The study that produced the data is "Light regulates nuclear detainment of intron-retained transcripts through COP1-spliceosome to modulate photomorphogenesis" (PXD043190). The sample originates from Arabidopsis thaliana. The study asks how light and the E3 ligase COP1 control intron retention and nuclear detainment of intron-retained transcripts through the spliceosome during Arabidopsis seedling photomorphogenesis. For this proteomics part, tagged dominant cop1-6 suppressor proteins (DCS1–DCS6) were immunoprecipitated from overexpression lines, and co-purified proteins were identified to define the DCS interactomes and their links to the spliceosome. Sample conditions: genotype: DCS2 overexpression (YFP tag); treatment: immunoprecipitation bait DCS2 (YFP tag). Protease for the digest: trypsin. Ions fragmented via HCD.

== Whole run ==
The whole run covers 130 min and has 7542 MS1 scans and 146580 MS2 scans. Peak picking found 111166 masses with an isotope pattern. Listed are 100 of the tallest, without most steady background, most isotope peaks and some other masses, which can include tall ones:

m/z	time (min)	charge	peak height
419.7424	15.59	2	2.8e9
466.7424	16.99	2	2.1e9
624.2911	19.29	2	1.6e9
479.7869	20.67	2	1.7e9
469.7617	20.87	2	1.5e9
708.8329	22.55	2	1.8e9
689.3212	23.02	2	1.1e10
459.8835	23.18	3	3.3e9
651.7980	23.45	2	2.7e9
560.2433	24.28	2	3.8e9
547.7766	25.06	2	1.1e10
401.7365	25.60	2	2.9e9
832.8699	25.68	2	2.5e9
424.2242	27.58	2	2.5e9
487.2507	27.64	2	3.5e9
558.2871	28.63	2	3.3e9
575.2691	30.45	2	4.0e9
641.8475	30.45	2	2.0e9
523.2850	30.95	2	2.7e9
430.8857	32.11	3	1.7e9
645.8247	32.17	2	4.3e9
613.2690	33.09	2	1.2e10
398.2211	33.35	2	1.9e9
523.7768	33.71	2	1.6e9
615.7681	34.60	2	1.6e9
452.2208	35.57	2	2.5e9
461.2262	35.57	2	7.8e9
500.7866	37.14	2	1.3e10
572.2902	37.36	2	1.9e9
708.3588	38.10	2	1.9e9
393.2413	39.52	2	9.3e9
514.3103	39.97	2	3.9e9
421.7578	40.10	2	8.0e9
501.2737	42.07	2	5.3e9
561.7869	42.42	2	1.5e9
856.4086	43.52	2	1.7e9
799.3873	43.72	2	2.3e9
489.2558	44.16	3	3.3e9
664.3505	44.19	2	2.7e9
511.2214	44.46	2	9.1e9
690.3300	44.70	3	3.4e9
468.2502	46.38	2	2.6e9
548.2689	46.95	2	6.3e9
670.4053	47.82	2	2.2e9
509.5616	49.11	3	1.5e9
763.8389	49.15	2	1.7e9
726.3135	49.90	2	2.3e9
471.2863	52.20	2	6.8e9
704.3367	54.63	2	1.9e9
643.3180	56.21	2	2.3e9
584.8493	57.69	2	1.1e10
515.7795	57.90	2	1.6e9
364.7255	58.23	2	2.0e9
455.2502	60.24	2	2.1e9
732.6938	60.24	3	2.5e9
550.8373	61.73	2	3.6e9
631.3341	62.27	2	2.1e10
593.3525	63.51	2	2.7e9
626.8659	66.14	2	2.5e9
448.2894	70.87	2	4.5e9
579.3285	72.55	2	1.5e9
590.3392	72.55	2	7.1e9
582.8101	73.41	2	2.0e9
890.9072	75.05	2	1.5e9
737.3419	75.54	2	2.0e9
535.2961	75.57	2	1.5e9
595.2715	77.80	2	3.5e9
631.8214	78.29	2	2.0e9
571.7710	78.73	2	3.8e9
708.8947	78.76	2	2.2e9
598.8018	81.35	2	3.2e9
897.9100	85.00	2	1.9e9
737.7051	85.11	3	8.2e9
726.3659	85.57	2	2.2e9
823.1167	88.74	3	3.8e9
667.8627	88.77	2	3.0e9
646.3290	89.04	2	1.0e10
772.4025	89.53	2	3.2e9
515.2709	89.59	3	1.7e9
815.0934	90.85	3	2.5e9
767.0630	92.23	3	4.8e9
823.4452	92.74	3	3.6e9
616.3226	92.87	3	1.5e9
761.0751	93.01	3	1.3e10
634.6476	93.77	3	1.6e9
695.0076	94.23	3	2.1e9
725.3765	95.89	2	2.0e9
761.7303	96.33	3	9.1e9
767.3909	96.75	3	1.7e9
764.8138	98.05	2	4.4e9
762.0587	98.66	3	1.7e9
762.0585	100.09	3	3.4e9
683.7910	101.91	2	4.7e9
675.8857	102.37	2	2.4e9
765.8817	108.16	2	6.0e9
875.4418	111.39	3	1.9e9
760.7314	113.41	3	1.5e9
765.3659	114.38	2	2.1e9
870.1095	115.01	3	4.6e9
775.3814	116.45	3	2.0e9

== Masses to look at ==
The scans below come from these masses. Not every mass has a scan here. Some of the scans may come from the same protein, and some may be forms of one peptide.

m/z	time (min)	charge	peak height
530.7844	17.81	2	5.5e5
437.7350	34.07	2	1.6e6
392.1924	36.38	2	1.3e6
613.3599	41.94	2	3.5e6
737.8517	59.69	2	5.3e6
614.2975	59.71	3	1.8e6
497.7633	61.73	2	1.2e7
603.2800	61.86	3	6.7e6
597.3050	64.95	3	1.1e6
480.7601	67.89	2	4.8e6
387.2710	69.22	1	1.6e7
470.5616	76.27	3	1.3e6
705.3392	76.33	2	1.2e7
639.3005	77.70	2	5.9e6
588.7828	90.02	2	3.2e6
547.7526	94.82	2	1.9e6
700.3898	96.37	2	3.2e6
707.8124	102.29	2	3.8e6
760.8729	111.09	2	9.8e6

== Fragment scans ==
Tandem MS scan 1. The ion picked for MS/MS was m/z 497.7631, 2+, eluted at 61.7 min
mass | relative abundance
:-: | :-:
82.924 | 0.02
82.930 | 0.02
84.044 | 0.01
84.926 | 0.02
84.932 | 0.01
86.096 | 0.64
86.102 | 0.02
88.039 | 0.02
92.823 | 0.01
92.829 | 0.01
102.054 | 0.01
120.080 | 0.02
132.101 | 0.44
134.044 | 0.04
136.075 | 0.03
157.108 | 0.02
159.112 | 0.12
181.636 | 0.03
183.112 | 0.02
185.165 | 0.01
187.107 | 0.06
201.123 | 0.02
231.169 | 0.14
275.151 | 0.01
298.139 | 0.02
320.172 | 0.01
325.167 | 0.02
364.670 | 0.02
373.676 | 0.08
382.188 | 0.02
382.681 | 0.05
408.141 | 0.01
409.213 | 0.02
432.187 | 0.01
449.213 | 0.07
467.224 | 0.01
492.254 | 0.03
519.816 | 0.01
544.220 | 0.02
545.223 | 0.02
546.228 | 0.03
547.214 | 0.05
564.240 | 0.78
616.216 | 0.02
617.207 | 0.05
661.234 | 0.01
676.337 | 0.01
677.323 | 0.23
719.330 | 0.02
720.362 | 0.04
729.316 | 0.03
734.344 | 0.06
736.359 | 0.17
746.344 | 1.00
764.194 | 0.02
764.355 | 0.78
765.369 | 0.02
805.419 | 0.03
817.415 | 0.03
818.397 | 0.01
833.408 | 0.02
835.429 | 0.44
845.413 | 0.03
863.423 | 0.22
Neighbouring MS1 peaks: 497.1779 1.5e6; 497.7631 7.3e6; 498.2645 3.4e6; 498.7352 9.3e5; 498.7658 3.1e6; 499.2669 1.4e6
ID: RYEDISVL
How sure: very high
Could also be: n/a
Annotation:
84.044: Imm-E-H2O
86.096: Imm-L/I
88.039: Imm-D
102.054: Imm-E
132.101: y1
136.075: Imm-Y
159.112: internal-SV-CO
183.112: internal-IS-H2O
187.107: internal-SV
201.123: internal-IS
231.169: y2
320.172: b2
373.676: b6-H2O++
382.681: b6++
408.141: internal-YED
432.187: b3-NH3
449.213: b3
546.228: b4-H2O
547.214: b4-NH3
564.240: b4
677.323: b5
736.359: a6
746.344: b6-H2O
764.355: b6
835.429: a7
845.413: b7-H2O
863.423: b7

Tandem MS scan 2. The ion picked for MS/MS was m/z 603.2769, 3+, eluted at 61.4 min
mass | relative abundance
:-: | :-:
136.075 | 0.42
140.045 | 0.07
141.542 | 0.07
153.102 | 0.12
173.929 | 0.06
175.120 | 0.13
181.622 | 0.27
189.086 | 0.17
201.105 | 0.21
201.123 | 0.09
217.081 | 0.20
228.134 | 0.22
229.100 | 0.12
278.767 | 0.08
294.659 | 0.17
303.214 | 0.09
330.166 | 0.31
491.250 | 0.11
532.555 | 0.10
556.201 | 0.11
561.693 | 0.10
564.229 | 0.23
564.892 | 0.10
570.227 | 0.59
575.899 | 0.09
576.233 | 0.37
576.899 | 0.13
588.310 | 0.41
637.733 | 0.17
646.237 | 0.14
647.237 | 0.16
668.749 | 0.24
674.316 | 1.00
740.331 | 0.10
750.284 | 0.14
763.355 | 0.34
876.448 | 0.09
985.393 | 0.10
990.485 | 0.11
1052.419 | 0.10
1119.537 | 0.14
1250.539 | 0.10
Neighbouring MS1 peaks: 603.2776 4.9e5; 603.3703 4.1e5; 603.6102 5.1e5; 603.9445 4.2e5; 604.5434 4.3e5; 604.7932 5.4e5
ID: TDLMPMENISEEDRK
How sure: high
Could also be: TDLMPMENLSEEDRK (very low)
Leucine and isoleucine cannot be told apart here.
Annotation (best match):
189.086: a2
217.081: b2
303.214: y2
330.166: b3
674.316: y11++
763.355: y6
876.448: y7
990.485: y8
1119.537: y9

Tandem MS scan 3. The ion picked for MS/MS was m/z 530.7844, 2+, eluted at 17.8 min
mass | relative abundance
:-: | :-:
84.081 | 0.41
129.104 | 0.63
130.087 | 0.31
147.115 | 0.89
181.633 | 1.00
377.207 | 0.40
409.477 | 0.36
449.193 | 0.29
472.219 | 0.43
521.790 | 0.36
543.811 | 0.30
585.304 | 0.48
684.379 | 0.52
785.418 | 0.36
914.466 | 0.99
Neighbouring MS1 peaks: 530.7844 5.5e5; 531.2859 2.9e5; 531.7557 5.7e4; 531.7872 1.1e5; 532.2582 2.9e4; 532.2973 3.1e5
ID: GREELVTEK
How sure: very high
Could also be: n/a
Annotation:
84.081: Imm-K-NH3
129.104: y1-H2O
130.087: y1-NH3
147.115: y1
377.207: y3
472.219: b4
521.790: precursor-H2O++
585.304: b5
684.379: b6
785.418: b7
914.466: b8

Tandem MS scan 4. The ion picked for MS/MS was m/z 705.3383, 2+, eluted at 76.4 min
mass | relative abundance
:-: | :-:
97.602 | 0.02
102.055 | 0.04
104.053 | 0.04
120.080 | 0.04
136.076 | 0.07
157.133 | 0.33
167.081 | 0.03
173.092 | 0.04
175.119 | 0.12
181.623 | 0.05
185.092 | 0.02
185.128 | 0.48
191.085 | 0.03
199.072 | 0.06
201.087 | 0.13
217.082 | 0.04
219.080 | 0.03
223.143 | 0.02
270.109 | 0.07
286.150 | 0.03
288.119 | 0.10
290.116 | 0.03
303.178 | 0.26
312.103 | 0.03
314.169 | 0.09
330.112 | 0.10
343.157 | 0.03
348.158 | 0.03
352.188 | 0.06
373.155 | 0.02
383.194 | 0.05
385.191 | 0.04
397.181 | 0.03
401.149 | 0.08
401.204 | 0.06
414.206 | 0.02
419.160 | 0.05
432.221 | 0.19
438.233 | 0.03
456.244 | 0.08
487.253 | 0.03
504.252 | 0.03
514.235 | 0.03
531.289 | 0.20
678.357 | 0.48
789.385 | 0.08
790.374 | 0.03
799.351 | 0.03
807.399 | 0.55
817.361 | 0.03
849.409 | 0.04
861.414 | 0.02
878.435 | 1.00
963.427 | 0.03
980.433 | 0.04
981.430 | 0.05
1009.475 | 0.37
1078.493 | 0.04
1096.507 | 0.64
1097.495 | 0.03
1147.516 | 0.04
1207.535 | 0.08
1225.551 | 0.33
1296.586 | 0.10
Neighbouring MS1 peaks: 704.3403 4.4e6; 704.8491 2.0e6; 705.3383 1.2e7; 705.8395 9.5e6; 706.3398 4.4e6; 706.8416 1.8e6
ID: LAESMAEFVEQR
How sure: very high
Could also be: n/a
Annotation:
102.055: Imm-E
104.053: Imm-M
120.080: Imm-F
157.133: a2
173.092: internal-AE-CO
175.119: y1
185.128: b2
191.085: internal-SM-CO
199.072: internal-ES-H2O
201.087: internal-AE
217.082: internal-ES
219.080: internal-SM
270.109: internal-AES-H2O
286.150: y2-NH3
288.119: internal-AES
290.116: internal-SMA
303.178: y2
314.169: b3
348.158: internal-AEF
383.194: b4-H2O
401.204: b4
414.206: y3-H2O
419.160: internal-AESM
432.221: y3
514.235: b5-H2O
531.289: y4
678.357: y5
789.385: y6-H2O
790.374: y6-NH3
807.399: y6
861.414: y7-NH3
878.435: y7
1009.475: y8
1078.493: y9-H2O
1096.507: y9
1207.535: y10-H2O
1225.551: y10
1296.586: y11

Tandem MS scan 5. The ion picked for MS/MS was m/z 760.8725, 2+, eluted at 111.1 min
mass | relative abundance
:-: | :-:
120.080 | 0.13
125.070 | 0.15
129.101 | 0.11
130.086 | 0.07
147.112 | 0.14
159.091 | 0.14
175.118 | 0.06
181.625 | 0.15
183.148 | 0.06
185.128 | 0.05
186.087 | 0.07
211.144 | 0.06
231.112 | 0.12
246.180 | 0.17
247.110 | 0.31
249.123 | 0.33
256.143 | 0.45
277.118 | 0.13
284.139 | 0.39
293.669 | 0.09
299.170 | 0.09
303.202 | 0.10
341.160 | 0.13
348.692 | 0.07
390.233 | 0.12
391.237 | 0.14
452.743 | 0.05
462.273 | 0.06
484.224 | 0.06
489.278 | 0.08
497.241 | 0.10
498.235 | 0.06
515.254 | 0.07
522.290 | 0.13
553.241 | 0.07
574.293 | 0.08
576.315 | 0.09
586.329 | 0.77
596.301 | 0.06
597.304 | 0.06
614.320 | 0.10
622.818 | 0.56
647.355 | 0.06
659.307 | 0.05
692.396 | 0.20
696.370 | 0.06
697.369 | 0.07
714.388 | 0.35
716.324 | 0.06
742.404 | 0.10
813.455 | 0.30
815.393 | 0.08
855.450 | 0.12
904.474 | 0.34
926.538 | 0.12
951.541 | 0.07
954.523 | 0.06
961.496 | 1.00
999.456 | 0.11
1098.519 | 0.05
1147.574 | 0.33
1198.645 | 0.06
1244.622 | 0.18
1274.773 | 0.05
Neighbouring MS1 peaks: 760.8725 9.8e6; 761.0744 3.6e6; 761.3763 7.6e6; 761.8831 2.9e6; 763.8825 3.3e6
ID: EFPWGPDGLFEVK
How sure: very high
Could also be: n/a
Annotation:
120.080: Imm-F
129.101: y1-H2O
130.086: y1-NH3
147.112: y1
159.091: Imm-W
246.180: y2
249.123: a2
256.143: internal-PW-CO
277.118: b2
284.139: internal-PW
341.160: internal-PWG
452.743: y8++
522.290: y4
553.241: internal-PWGPD
574.293: y10++
622.818: y11++
692.396: y6
904.474: y8
961.496: y9
999.456: b9
1147.574: y10
1244.622: y11

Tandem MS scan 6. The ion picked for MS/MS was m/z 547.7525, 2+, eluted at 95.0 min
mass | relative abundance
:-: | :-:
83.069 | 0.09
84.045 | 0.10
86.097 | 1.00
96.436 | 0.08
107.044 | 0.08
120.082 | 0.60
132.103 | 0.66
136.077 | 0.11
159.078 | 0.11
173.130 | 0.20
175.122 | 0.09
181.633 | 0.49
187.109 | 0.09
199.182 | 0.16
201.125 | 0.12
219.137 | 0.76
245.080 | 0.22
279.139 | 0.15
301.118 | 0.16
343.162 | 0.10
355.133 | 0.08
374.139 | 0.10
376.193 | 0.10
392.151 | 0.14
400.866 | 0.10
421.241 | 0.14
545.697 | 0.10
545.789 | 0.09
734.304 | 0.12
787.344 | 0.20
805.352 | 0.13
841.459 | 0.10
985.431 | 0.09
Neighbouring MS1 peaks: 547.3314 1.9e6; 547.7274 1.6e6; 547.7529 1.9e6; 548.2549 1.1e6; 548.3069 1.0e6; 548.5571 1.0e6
ID: EDFLDNAASL
How sure: very high
Could also be: n/a
Annotation:
84.045: Imm-E-H2O
86.097: Imm-L/I
120.082: Imm-F
132.103: y1
159.078: internal-AS
201.125: y2-H2O
219.137: y2
245.080: b2
301.118: internal-DNA
374.139: b3-H2O
376.193: internal-DFL
392.151: b3
734.304: b6
787.344: b7-H2O
805.352: b7

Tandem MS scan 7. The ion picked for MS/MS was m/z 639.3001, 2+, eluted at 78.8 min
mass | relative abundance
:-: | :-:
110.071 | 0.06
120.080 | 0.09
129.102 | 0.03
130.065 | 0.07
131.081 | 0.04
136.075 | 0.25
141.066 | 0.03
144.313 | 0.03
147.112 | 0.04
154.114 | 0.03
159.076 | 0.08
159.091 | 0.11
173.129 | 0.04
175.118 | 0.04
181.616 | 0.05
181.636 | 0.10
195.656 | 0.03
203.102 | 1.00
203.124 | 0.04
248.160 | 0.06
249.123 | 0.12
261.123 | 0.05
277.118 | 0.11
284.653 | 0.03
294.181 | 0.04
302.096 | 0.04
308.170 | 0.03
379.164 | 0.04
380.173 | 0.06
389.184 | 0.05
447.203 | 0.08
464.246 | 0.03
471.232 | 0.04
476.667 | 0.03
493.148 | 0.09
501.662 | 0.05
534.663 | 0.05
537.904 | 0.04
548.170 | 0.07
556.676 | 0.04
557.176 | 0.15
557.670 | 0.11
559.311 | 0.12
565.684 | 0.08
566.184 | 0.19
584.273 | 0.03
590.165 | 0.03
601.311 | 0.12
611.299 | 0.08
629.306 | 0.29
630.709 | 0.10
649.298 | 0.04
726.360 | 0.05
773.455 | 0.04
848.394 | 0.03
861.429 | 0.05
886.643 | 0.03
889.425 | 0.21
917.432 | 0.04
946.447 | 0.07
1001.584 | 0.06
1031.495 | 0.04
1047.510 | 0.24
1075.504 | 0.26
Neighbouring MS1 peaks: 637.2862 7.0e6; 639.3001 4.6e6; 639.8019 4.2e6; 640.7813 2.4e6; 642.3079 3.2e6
ID: TGYGIHPYWPS
How sure: very high
Could also be: n/a
Annotation:
110.071: Imm-H
131.081: a2
136.075: Imm-Y
141.066: b2-H2O
159.076: b2
159.091: Imm-W
203.102: y2
261.123: internal-PY
379.164: b4
389.184: y3
447.203: internal-PYW
601.311: a6
611.299: b6-H2O
629.306: b6
649.298: y5
726.360: b7
861.429: a8
889.425: b8
1047.510: a9
1075.504: b9

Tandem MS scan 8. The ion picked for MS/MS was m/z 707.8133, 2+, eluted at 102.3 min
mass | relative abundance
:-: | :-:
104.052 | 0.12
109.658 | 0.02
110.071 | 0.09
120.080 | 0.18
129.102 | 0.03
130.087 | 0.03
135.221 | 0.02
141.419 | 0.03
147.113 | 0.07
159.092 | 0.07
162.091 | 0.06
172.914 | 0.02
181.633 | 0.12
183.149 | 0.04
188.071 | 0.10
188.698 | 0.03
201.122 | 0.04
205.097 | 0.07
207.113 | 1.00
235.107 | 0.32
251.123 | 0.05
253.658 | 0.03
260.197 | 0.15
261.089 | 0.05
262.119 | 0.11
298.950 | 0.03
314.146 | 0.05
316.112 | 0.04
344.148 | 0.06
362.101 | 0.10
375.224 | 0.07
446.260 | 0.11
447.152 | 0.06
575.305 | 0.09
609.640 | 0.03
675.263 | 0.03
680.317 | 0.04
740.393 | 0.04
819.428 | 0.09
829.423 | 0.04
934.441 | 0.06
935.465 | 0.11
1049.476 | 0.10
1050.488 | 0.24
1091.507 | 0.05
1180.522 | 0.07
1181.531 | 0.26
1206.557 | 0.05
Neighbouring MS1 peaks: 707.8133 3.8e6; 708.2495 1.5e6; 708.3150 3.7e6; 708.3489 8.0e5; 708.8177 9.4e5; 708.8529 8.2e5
ID: SFMDDLMEADIK
How sure: very high
Could also be: n/a
Annotation:
104.052: Imm-M
120.080: Imm-F
129.102: y1-H2O
130.087: y1-NH3
147.113: y1
207.113: a2
235.107: b2
260.197: y2
261.089: internal-ME
316.112: internal-EAD
362.101: internal-MDD
375.224: y3
446.260: y4
447.152: internal-MEAD
575.305: y5
819.428: y7
1049.476: y9
1180.522: y10

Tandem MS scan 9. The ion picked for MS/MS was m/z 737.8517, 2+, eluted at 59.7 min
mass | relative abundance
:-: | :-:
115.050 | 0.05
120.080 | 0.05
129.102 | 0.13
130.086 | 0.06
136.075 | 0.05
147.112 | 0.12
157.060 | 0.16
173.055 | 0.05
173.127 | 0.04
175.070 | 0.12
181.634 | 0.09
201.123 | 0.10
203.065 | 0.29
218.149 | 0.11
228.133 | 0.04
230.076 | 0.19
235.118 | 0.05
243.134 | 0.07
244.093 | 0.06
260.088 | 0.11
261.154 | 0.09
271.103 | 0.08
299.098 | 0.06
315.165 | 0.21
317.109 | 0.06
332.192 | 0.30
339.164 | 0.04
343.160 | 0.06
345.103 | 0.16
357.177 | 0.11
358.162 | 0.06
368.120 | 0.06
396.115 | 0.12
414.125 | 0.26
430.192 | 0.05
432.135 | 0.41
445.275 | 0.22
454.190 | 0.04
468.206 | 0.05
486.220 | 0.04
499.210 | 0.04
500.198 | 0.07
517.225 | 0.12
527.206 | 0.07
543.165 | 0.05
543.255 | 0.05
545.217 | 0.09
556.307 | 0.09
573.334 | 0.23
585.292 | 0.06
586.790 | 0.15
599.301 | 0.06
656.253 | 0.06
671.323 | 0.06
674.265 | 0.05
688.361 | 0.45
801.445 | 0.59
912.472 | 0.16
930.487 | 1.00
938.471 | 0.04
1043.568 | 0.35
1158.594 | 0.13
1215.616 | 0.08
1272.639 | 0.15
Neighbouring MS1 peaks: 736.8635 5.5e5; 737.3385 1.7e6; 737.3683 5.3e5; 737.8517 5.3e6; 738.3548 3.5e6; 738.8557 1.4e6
ID: SDGGDIELDQLNAK
How sure: very high
Could also be: n/a
Annotation:
115.050: internal-GG
129.102: y1-H2O
130.086: y1-NH3
147.112: y1
173.055: internal-DG
175.070: a2
201.123: y2-NH3
203.065: b2
218.149: y2
228.133: internal-LN
230.076: internal-DGG
243.134: internal-IE
244.093: internal-DQ
260.088: b3
299.098: b4-H2O
315.165: y3-NH3
317.109: b4
332.192: y3
343.160: internal-GGDI
345.103: internal-DGGD
357.177: internal-LDQ
358.162: internal-DIE
414.125: b5-H2O
432.135: b5
445.275: y4
486.220: internal-ELDQ
517.225: a6
527.206: b6-H2O
545.217: b6
556.307: y5-NH3
573.334: y5
656.253: b7-H2O
674.265: b7
688.361: y6
801.445: y7
912.472: y8-H2O
930.487: y8
1043.568: y9
1158.594: y10
1215.616: y11
1272.639: y12

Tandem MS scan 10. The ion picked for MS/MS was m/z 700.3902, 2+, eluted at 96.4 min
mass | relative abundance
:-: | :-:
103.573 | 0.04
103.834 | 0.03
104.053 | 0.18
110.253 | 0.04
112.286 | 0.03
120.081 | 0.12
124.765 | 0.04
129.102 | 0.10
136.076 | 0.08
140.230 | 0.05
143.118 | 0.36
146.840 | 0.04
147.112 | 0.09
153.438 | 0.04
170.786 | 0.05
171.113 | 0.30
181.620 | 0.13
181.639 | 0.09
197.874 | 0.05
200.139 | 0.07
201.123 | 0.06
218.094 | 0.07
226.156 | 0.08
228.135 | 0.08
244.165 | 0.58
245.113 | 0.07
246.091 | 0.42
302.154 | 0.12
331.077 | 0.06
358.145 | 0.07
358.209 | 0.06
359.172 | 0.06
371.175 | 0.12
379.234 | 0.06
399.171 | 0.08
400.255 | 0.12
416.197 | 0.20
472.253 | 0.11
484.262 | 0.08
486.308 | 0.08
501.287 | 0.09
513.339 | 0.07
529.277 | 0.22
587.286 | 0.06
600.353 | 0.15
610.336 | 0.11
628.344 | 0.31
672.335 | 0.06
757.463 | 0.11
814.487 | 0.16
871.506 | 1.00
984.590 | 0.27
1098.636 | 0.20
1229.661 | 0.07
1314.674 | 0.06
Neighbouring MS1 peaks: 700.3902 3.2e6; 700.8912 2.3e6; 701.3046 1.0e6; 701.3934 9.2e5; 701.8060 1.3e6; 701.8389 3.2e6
ID: AVMNIGGPFLGVPK
How sure: very high
Could also be: n/a
Annotation:
104.053: Imm-M
120.081: Imm-F
129.102: y1-H2O
143.118: a2
147.112: y1
171.113: b2
200.139: internal-NI-CO
218.094: internal-MN-CO
226.156: y2-H2O
228.135: internal-NI
244.165: y2
246.091: internal-MN
302.154: b3
359.172: internal-MNI
379.234: y7++
399.171: b4-NH3
400.255: y4
416.197: b4
501.287: a5
513.339: y5
529.277: b5
757.463: y7
814.487: y8
871.506: y9
984.590: y10
1098.636: y11
1229.661: y12

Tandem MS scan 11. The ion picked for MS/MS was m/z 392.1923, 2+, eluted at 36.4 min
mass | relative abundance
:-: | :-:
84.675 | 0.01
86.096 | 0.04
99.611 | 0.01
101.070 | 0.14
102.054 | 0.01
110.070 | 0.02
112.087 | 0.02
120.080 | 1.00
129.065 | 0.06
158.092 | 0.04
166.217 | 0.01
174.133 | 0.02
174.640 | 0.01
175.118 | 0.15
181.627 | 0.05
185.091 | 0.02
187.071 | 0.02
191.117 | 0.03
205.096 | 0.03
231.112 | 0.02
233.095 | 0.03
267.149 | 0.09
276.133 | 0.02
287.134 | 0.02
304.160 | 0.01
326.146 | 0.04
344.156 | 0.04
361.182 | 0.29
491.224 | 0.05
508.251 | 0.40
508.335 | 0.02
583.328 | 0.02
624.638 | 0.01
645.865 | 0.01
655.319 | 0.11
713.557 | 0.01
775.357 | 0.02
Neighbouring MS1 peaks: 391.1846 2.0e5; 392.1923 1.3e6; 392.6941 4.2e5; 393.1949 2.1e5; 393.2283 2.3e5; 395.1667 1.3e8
ID: GAFFGER
How sure: very high
Could also be: n/a
Annotation:
101.070: a2
102.054: Imm-E
112.087: Imm-R-NH3
120.080: Imm-F
129.065: b2
158.092: y1-NH3
175.118: y1
187.071: internal-GE
205.096: internal-FG
276.133: b3
287.134: y2-NH3
304.160: y2
344.156: y3-NH3
361.182: y3
491.224: y4-NH3
508.251: y4
655.319: y5

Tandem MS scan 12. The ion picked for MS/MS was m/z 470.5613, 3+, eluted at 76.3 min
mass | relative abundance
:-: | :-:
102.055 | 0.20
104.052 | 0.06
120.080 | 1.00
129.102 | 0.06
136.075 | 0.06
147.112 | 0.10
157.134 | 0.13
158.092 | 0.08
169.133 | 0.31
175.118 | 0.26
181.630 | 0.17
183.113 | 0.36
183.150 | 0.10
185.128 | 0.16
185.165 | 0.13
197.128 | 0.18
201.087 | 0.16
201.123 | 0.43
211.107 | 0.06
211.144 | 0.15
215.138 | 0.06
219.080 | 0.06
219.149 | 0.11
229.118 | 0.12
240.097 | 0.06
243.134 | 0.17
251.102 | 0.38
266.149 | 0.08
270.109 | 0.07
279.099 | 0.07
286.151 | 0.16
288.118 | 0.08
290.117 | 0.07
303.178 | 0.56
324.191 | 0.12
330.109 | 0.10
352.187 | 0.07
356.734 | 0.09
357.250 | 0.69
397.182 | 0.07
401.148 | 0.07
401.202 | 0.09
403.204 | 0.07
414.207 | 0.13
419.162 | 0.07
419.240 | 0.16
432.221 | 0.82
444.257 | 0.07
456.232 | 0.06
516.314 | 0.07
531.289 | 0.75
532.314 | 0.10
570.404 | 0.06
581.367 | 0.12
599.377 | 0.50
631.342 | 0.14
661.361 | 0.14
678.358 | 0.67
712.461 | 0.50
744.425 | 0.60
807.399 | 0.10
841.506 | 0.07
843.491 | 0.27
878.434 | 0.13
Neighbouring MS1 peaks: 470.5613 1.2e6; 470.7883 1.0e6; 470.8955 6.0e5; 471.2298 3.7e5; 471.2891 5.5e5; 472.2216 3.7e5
The same neutral mass as scan 4, at another charge and at about the same time. Shared peaks include that scan's b4, y1, y2, y3, y4, y5, y6 and y7.
ID: LAESMAEFVEQR
How sure: very high
Could also be: n/a
Annotation:
102.055: Imm-E
104.052: Imm-M
120.080: Imm-F
157.134: a2
158.092: y1-NH3
175.118: y1
185.128: b2
266.149: y4++
270.109: internal-AES-H2O
286.151: y2-NH3
288.118: internal-AES
290.117: internal-SMA
303.178: y2
401.202: b4
414.207: y3-H2O
419.162: internal-AESM
432.221: y3
531.289: y4
678.358: y5
807.399: y6
878.434: y7

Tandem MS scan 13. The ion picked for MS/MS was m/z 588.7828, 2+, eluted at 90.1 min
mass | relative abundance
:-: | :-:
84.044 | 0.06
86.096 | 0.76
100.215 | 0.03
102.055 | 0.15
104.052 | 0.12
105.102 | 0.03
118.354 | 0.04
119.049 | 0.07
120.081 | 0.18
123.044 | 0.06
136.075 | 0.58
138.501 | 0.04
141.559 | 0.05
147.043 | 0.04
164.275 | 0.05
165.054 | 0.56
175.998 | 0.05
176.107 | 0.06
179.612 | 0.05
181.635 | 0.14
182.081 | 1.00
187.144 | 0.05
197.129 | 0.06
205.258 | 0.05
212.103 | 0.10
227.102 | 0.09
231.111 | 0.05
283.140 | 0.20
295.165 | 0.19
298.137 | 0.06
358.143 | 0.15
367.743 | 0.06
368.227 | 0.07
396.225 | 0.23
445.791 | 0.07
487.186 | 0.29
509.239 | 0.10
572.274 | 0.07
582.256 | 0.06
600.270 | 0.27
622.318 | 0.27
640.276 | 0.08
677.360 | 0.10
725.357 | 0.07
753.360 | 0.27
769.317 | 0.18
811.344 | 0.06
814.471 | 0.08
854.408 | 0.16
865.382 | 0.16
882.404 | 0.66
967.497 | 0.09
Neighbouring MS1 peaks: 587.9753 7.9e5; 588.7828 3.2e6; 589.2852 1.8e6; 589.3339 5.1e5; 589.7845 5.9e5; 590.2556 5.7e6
ID: LPNAPEMEIY
How sure: very high
Could also be: n/a
Annotation:
84.044: Imm-E-H2O
86.096: Imm-L/I
102.055: Imm-E
104.052: Imm-M
136.075: Imm-Y
182.081: y1
212.103: internal-PN
227.102: internal-PE
283.140: internal-PNA
295.165: y2
298.137: internal-APE
358.143: internal-PEM
368.227: a4
396.225: b4
487.186: internal-PEME
600.270: internal-PEMEI
622.318: b6
640.276: internal-PNAPEM
753.360: b7
854.408: a8
865.382: b8-NH3
882.404: b8

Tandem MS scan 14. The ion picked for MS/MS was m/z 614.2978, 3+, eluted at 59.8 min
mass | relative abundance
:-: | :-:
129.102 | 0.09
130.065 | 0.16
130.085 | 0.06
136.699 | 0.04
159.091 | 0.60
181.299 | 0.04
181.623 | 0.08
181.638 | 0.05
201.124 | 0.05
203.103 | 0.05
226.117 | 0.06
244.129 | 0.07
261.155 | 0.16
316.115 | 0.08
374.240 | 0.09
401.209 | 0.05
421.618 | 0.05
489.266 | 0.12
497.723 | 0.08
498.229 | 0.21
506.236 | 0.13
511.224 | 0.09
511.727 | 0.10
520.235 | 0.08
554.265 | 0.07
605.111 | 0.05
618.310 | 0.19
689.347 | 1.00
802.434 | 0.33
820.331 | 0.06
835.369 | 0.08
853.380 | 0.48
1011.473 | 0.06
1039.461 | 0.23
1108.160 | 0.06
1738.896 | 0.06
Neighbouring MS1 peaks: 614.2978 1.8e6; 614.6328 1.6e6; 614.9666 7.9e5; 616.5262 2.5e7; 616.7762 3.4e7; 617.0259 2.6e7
ID: TTAHSPSGNWLAEDLNK
How sure: very high
Could also be: n/a
Annotation:
129.102: y1-H2O
130.085: y1-NH3
159.091: Imm-W
203.103: b2
244.129: y2-NH3
261.155: y2
316.115: internal-AED
374.240: y3
489.266: y4
498.229: b5
511.224: b10-H2O++
511.727: b10-H2O++ M+1
520.235: b10++
618.310: y5
689.347: y6
802.434: y7
835.369: b9-H2O
853.380: b9
1039.461: b10

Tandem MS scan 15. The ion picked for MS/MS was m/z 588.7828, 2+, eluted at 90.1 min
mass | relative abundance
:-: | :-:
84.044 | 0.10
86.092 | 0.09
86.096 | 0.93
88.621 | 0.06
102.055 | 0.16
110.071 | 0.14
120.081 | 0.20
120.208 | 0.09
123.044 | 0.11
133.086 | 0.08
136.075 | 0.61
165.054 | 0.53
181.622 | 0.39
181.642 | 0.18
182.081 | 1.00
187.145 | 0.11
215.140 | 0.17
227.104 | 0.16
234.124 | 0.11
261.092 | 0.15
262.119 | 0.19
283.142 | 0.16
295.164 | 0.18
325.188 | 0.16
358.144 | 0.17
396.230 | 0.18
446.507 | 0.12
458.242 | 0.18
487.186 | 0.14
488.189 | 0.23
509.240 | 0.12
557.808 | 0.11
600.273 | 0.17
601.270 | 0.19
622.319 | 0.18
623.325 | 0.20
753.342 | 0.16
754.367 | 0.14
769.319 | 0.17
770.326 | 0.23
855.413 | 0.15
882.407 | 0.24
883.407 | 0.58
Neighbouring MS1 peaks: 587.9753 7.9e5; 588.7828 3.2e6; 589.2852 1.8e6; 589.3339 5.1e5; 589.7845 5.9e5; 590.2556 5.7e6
The same precursor as scan 13 and at about the same time. The peaks in common include that scan's b4, b6, b8, y1 and y2.
ID: LPNAPEMEIY
How sure: very high
Could also be: n/a
Annotation:
84.044: Imm-E-H2O
86.096: Imm-L/I
102.055: Imm-E
136.075: Imm-Y
182.081: y1
283.142: internal-PNA
295.164: y2
325.188: b3
358.144: internal-PEM
396.230: b4
487.186: internal-PEME
600.273: internal-PEMEI
622.319: b6
882.407: b8

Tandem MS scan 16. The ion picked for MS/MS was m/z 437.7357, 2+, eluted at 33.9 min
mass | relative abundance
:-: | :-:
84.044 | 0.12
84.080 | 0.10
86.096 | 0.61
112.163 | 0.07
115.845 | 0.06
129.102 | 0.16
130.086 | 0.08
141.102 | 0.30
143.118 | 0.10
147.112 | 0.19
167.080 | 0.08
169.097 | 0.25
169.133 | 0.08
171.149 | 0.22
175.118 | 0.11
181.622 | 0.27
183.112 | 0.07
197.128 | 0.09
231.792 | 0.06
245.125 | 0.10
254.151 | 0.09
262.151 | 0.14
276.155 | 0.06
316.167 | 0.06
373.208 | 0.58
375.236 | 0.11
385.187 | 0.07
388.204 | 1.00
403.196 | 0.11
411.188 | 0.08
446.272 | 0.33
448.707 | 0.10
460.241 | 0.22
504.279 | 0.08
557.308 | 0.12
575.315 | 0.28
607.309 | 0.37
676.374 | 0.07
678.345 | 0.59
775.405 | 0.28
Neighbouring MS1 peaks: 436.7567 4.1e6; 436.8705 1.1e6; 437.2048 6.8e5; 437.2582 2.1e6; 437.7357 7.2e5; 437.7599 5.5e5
ID: VPAFSPEK
How sure: very high
Could also be: n/a
Annotation:
84.044: Imm-E-H2O
84.080: Imm-K-NH3
129.102: y1-H2O
130.086: y1-NH3
141.102: internal-PA-CO
147.112: y1
169.097: internal-PA
169.133: a2
197.128: b2
276.155: y2
316.167: internal-PAF
373.208: y3
388.204: y7++
403.196: internal-PAFS
460.241: y4
607.309: y5
678.345: y6
775.405: y7

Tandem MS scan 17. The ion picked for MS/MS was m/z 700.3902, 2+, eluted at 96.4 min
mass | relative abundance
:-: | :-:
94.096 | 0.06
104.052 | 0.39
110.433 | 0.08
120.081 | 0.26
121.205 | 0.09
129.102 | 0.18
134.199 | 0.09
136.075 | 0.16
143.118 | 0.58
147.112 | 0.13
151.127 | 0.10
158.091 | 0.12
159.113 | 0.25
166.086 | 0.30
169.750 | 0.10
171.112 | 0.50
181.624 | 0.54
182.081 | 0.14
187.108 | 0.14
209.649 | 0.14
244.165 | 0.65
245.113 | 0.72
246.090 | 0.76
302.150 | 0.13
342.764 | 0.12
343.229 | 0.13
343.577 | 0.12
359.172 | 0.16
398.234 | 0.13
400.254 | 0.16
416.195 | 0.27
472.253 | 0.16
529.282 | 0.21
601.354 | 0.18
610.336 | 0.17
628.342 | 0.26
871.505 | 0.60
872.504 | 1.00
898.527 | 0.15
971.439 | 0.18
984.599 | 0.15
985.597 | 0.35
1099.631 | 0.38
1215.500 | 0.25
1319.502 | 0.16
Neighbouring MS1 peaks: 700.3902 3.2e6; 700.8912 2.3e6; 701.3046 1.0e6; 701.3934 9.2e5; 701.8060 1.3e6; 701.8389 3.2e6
Same precursor as scan 10 and at about the same time. The peaks in common include that scan's b3, b4, b5, y1, y2, y4, y9 and y10.
ID: AVMNIGGPFLGVPK
How sure: very high
Could also be: n/a
Annotation:
104.052: Imm-M
120.081: Imm-F
129.102: y1-H2O
143.118: a2
147.112: y1
171.112: b2
244.165: y2
302.150: b3
343.229: y3
359.172: internal-MNI
400.254: y4
416.195: b4
529.282: b5
871.505: y9
984.599: y10

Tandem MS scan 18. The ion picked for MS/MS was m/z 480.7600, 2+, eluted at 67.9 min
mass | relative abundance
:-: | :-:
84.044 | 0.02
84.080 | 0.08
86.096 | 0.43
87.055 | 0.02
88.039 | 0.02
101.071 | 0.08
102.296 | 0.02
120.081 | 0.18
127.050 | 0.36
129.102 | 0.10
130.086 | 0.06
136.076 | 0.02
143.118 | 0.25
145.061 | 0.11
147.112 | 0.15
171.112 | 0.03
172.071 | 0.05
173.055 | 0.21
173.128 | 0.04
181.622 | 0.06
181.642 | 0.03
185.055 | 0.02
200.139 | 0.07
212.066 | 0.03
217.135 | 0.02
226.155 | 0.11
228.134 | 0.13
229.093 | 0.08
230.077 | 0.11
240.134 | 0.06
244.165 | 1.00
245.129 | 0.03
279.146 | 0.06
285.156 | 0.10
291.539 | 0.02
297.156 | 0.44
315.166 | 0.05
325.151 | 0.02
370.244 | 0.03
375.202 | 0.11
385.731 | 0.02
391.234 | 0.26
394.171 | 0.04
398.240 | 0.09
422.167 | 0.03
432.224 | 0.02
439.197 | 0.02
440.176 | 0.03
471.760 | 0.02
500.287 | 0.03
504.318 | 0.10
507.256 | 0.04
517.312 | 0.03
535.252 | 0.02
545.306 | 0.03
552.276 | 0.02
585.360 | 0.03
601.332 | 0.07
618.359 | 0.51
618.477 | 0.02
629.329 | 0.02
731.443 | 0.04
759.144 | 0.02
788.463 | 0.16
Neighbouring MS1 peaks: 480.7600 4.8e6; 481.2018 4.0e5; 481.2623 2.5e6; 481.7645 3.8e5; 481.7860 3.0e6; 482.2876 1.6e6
ID: GDGINLFPK
How sure: very high
Could also be: n/a
Annotation:
84.080: Imm-K-NH3
86.096: Imm-L/I
87.055: Imm-N
88.039: Imm-D
120.081: Imm-F
129.102: y1-H2O
130.086: y1-NH3
143.118: internal-GI-CO
145.061: a2
147.112: y1
171.112: internal-GI
173.055: b2
200.139: internal-IN-CO
212.066: b3-H2O
217.135: internal-FP-CO
226.155: y2-H2O
228.134: internal-IN
230.077: b3
244.165: y2
245.129: internal-FP
285.156: internal-GIN
325.151: b4-H2O
375.202: internal-NLF
391.234: y3
398.240: internal-GINL
439.197: b5-H2O
440.176: b5-NH3
471.760: precursor-H2O++
504.318: y4
552.276: b6-H2O
601.332: y5-NH3
618.359: y5
731.443: y6
788.463: y7

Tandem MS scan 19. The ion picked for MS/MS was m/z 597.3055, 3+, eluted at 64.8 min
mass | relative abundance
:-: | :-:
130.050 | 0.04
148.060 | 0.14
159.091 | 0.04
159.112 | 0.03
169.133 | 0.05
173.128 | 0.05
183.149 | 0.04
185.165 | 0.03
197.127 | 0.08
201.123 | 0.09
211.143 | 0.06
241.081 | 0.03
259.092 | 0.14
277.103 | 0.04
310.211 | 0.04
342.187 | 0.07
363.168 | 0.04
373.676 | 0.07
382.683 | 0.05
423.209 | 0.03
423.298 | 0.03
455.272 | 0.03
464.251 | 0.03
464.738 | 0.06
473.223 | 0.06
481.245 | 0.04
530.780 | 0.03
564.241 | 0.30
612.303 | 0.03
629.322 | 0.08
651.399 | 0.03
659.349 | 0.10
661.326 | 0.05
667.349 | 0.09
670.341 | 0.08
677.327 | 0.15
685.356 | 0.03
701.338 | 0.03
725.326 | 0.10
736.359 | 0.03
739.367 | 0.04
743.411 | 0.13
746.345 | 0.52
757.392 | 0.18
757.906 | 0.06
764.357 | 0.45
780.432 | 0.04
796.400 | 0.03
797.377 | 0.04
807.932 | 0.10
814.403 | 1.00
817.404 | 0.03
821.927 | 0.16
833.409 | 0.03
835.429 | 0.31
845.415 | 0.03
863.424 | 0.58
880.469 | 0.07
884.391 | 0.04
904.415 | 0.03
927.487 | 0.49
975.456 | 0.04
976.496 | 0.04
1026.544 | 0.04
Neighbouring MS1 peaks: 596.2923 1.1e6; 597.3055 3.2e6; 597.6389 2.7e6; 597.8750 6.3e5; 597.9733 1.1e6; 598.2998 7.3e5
Against scan 1, the neutral mass is about 795.38 Da heavier. Recurring here: scan 1's b4, b5, b6, b6++ and b7. Moved by the same mass: that scan's y1 to 927.487 (y8 here), y2 to 1026.544 (y9 here).
ID: RYEDISVLGQRPVEE
How sure: very high
Could also be: n/a
Annotation:
130.050: y1-H2O
148.060: y1
169.133: internal-PV-CO
173.128: internal-IS-CO
197.127: internal-PV
201.123: internal-IS
259.092: y2-H2O
277.103: y2
342.187: internal-GQR
373.676: b6-H2O++
382.683: b6++
423.209: b7-H2O++
455.272: internal-LGQR
464.251: y8++
473.223: y4
564.241: b4
612.303: y5-NH3
629.322: y5
659.349: b11++
677.327: b5
736.359: a6
739.367: y6-H2O
746.345: b6-H2O
757.392: y6
764.357: b6
796.400: y7-H2O
797.377: y7-NH3
814.403: y7
817.404: y14++
821.927: b14++
835.429: a7
845.415: b7-H2O
863.424: b7
927.487: y8
976.496: b8
1026.544: y9

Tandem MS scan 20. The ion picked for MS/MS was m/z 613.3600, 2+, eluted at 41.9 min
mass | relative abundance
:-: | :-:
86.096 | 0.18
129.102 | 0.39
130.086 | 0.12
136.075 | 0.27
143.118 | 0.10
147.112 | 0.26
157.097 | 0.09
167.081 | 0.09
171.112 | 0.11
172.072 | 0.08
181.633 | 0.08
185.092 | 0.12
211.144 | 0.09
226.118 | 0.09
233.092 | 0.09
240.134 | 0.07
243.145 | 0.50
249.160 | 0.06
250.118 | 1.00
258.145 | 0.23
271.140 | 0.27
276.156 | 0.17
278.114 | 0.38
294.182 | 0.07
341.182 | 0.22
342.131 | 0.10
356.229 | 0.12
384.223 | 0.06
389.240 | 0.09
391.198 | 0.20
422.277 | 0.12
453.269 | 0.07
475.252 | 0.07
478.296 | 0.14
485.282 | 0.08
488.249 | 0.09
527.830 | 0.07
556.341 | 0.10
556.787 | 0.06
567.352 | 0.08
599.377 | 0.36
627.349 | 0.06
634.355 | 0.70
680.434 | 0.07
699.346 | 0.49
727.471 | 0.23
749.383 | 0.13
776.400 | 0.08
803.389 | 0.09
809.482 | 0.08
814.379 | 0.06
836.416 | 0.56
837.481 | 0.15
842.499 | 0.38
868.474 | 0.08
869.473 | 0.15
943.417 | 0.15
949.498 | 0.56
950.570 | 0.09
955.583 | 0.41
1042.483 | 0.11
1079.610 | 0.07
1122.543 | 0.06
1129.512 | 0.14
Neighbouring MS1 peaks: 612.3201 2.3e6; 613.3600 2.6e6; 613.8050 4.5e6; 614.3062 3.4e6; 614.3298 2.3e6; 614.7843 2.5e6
ID: GGGVLDKPIIEK
How sure: very high
Could also be: n/a
Annotation:
86.096: Imm-L/I
129.102: y1-H2O
130.086: y1-NH3
147.112: y1
172.072: b3
243.145: a4
258.145: y2-H2O
271.140: b4
276.156: y2
341.182: internal-DKP
356.229: a5
384.223: b5
389.240: y3
453.269: internal-PIIE
478.296: y8++
527.830: y9++
556.341: y10++
599.377: y5
627.349: b7
727.471: y6
837.481: b9
842.499: y7
950.570: b10
955.583: y8
1079.610: b11
Probably mixed in: NYLSDPDKFK [z=2] - b2 278.114, y2 294.182, b3 391.198, y3 422.277, y5 634.355, y6 749.383, y7 836.416, y8 949.498

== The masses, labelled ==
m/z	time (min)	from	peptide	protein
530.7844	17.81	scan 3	GREELVTEK	DNA repair ATPase-like protein (A0A178W1Z0)
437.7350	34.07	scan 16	VPAFSPEK	ABC1K7
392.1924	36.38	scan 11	GAFFGER	QCR9
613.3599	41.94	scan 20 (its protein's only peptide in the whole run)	GGGVLDKPIIEK	CPLS1 (rests on one peptide)
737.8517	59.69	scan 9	SDGGDIELDQLNAK	DNA repair ATPase-like protein (A0A178W1Z0)
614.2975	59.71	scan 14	TTAHSPSGNWLAEDLNK	NPF2.10
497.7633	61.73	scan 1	RYEDISVL	QCR9
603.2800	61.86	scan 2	TDLMPMENISEEDRK	At1g50920
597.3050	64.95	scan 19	RYEDISVLGQRPVEE	QCR9
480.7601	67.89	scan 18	GDGINLFPK	MLP423
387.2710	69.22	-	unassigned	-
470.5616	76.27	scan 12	LAESMAEFVEQR	OST3B
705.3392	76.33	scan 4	LAESMAEFVEQR	OST3B
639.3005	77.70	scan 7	TGYGIHPYWPS	OST3B
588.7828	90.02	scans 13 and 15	LPNAPEMEIY	PDAT1
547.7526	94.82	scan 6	EDFLDNAASL	FAP1
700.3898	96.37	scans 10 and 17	AVMNIGGPFLGVPK	PDAT1
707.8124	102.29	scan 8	SFMDDLMEADIK	FAP1
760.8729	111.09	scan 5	EFPWGPDGLFEVK	COX6A

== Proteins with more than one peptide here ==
- Scans 1, 11 and 19: 3 peptides of Cytochrome b-c1 complex subunit 9, mitochondrial (QCR9, Q9LXJ2). These scans cover residues 34-40 and 58-72 of its 72 residues.
- Scans 3 and 9: 2 peptides of DNA repair ATPase-like protein (AXX17_At2g20070, A0A178W1Z0). These scans cover residues 39-52 and 69-77 of its 440 residues.
- Scans 4, 7 and 12: 2 peptides of Probable dolichyl-diphosphooligosaccharide--protein glycosyltransferase subunit 3B (OST3B, Q9SYB5). These scans cover residues 165-176 and 333-343 of its 346 residues.
- Scans 6 and 8: 2 peptides of Fatty-acid-binding protein 1 (FAP1, Q9M1X2). These scans cover residues 148-159 and 266-275 of its 279 residues.
- Scans 10, 13, 15 and 17: 2 peptides of Phospholipid:diacylglycerol acyltransferase 1 (PDAT1, Q9FNA9). These scans cover residues 288-301 and 512-521 of its 671 residues.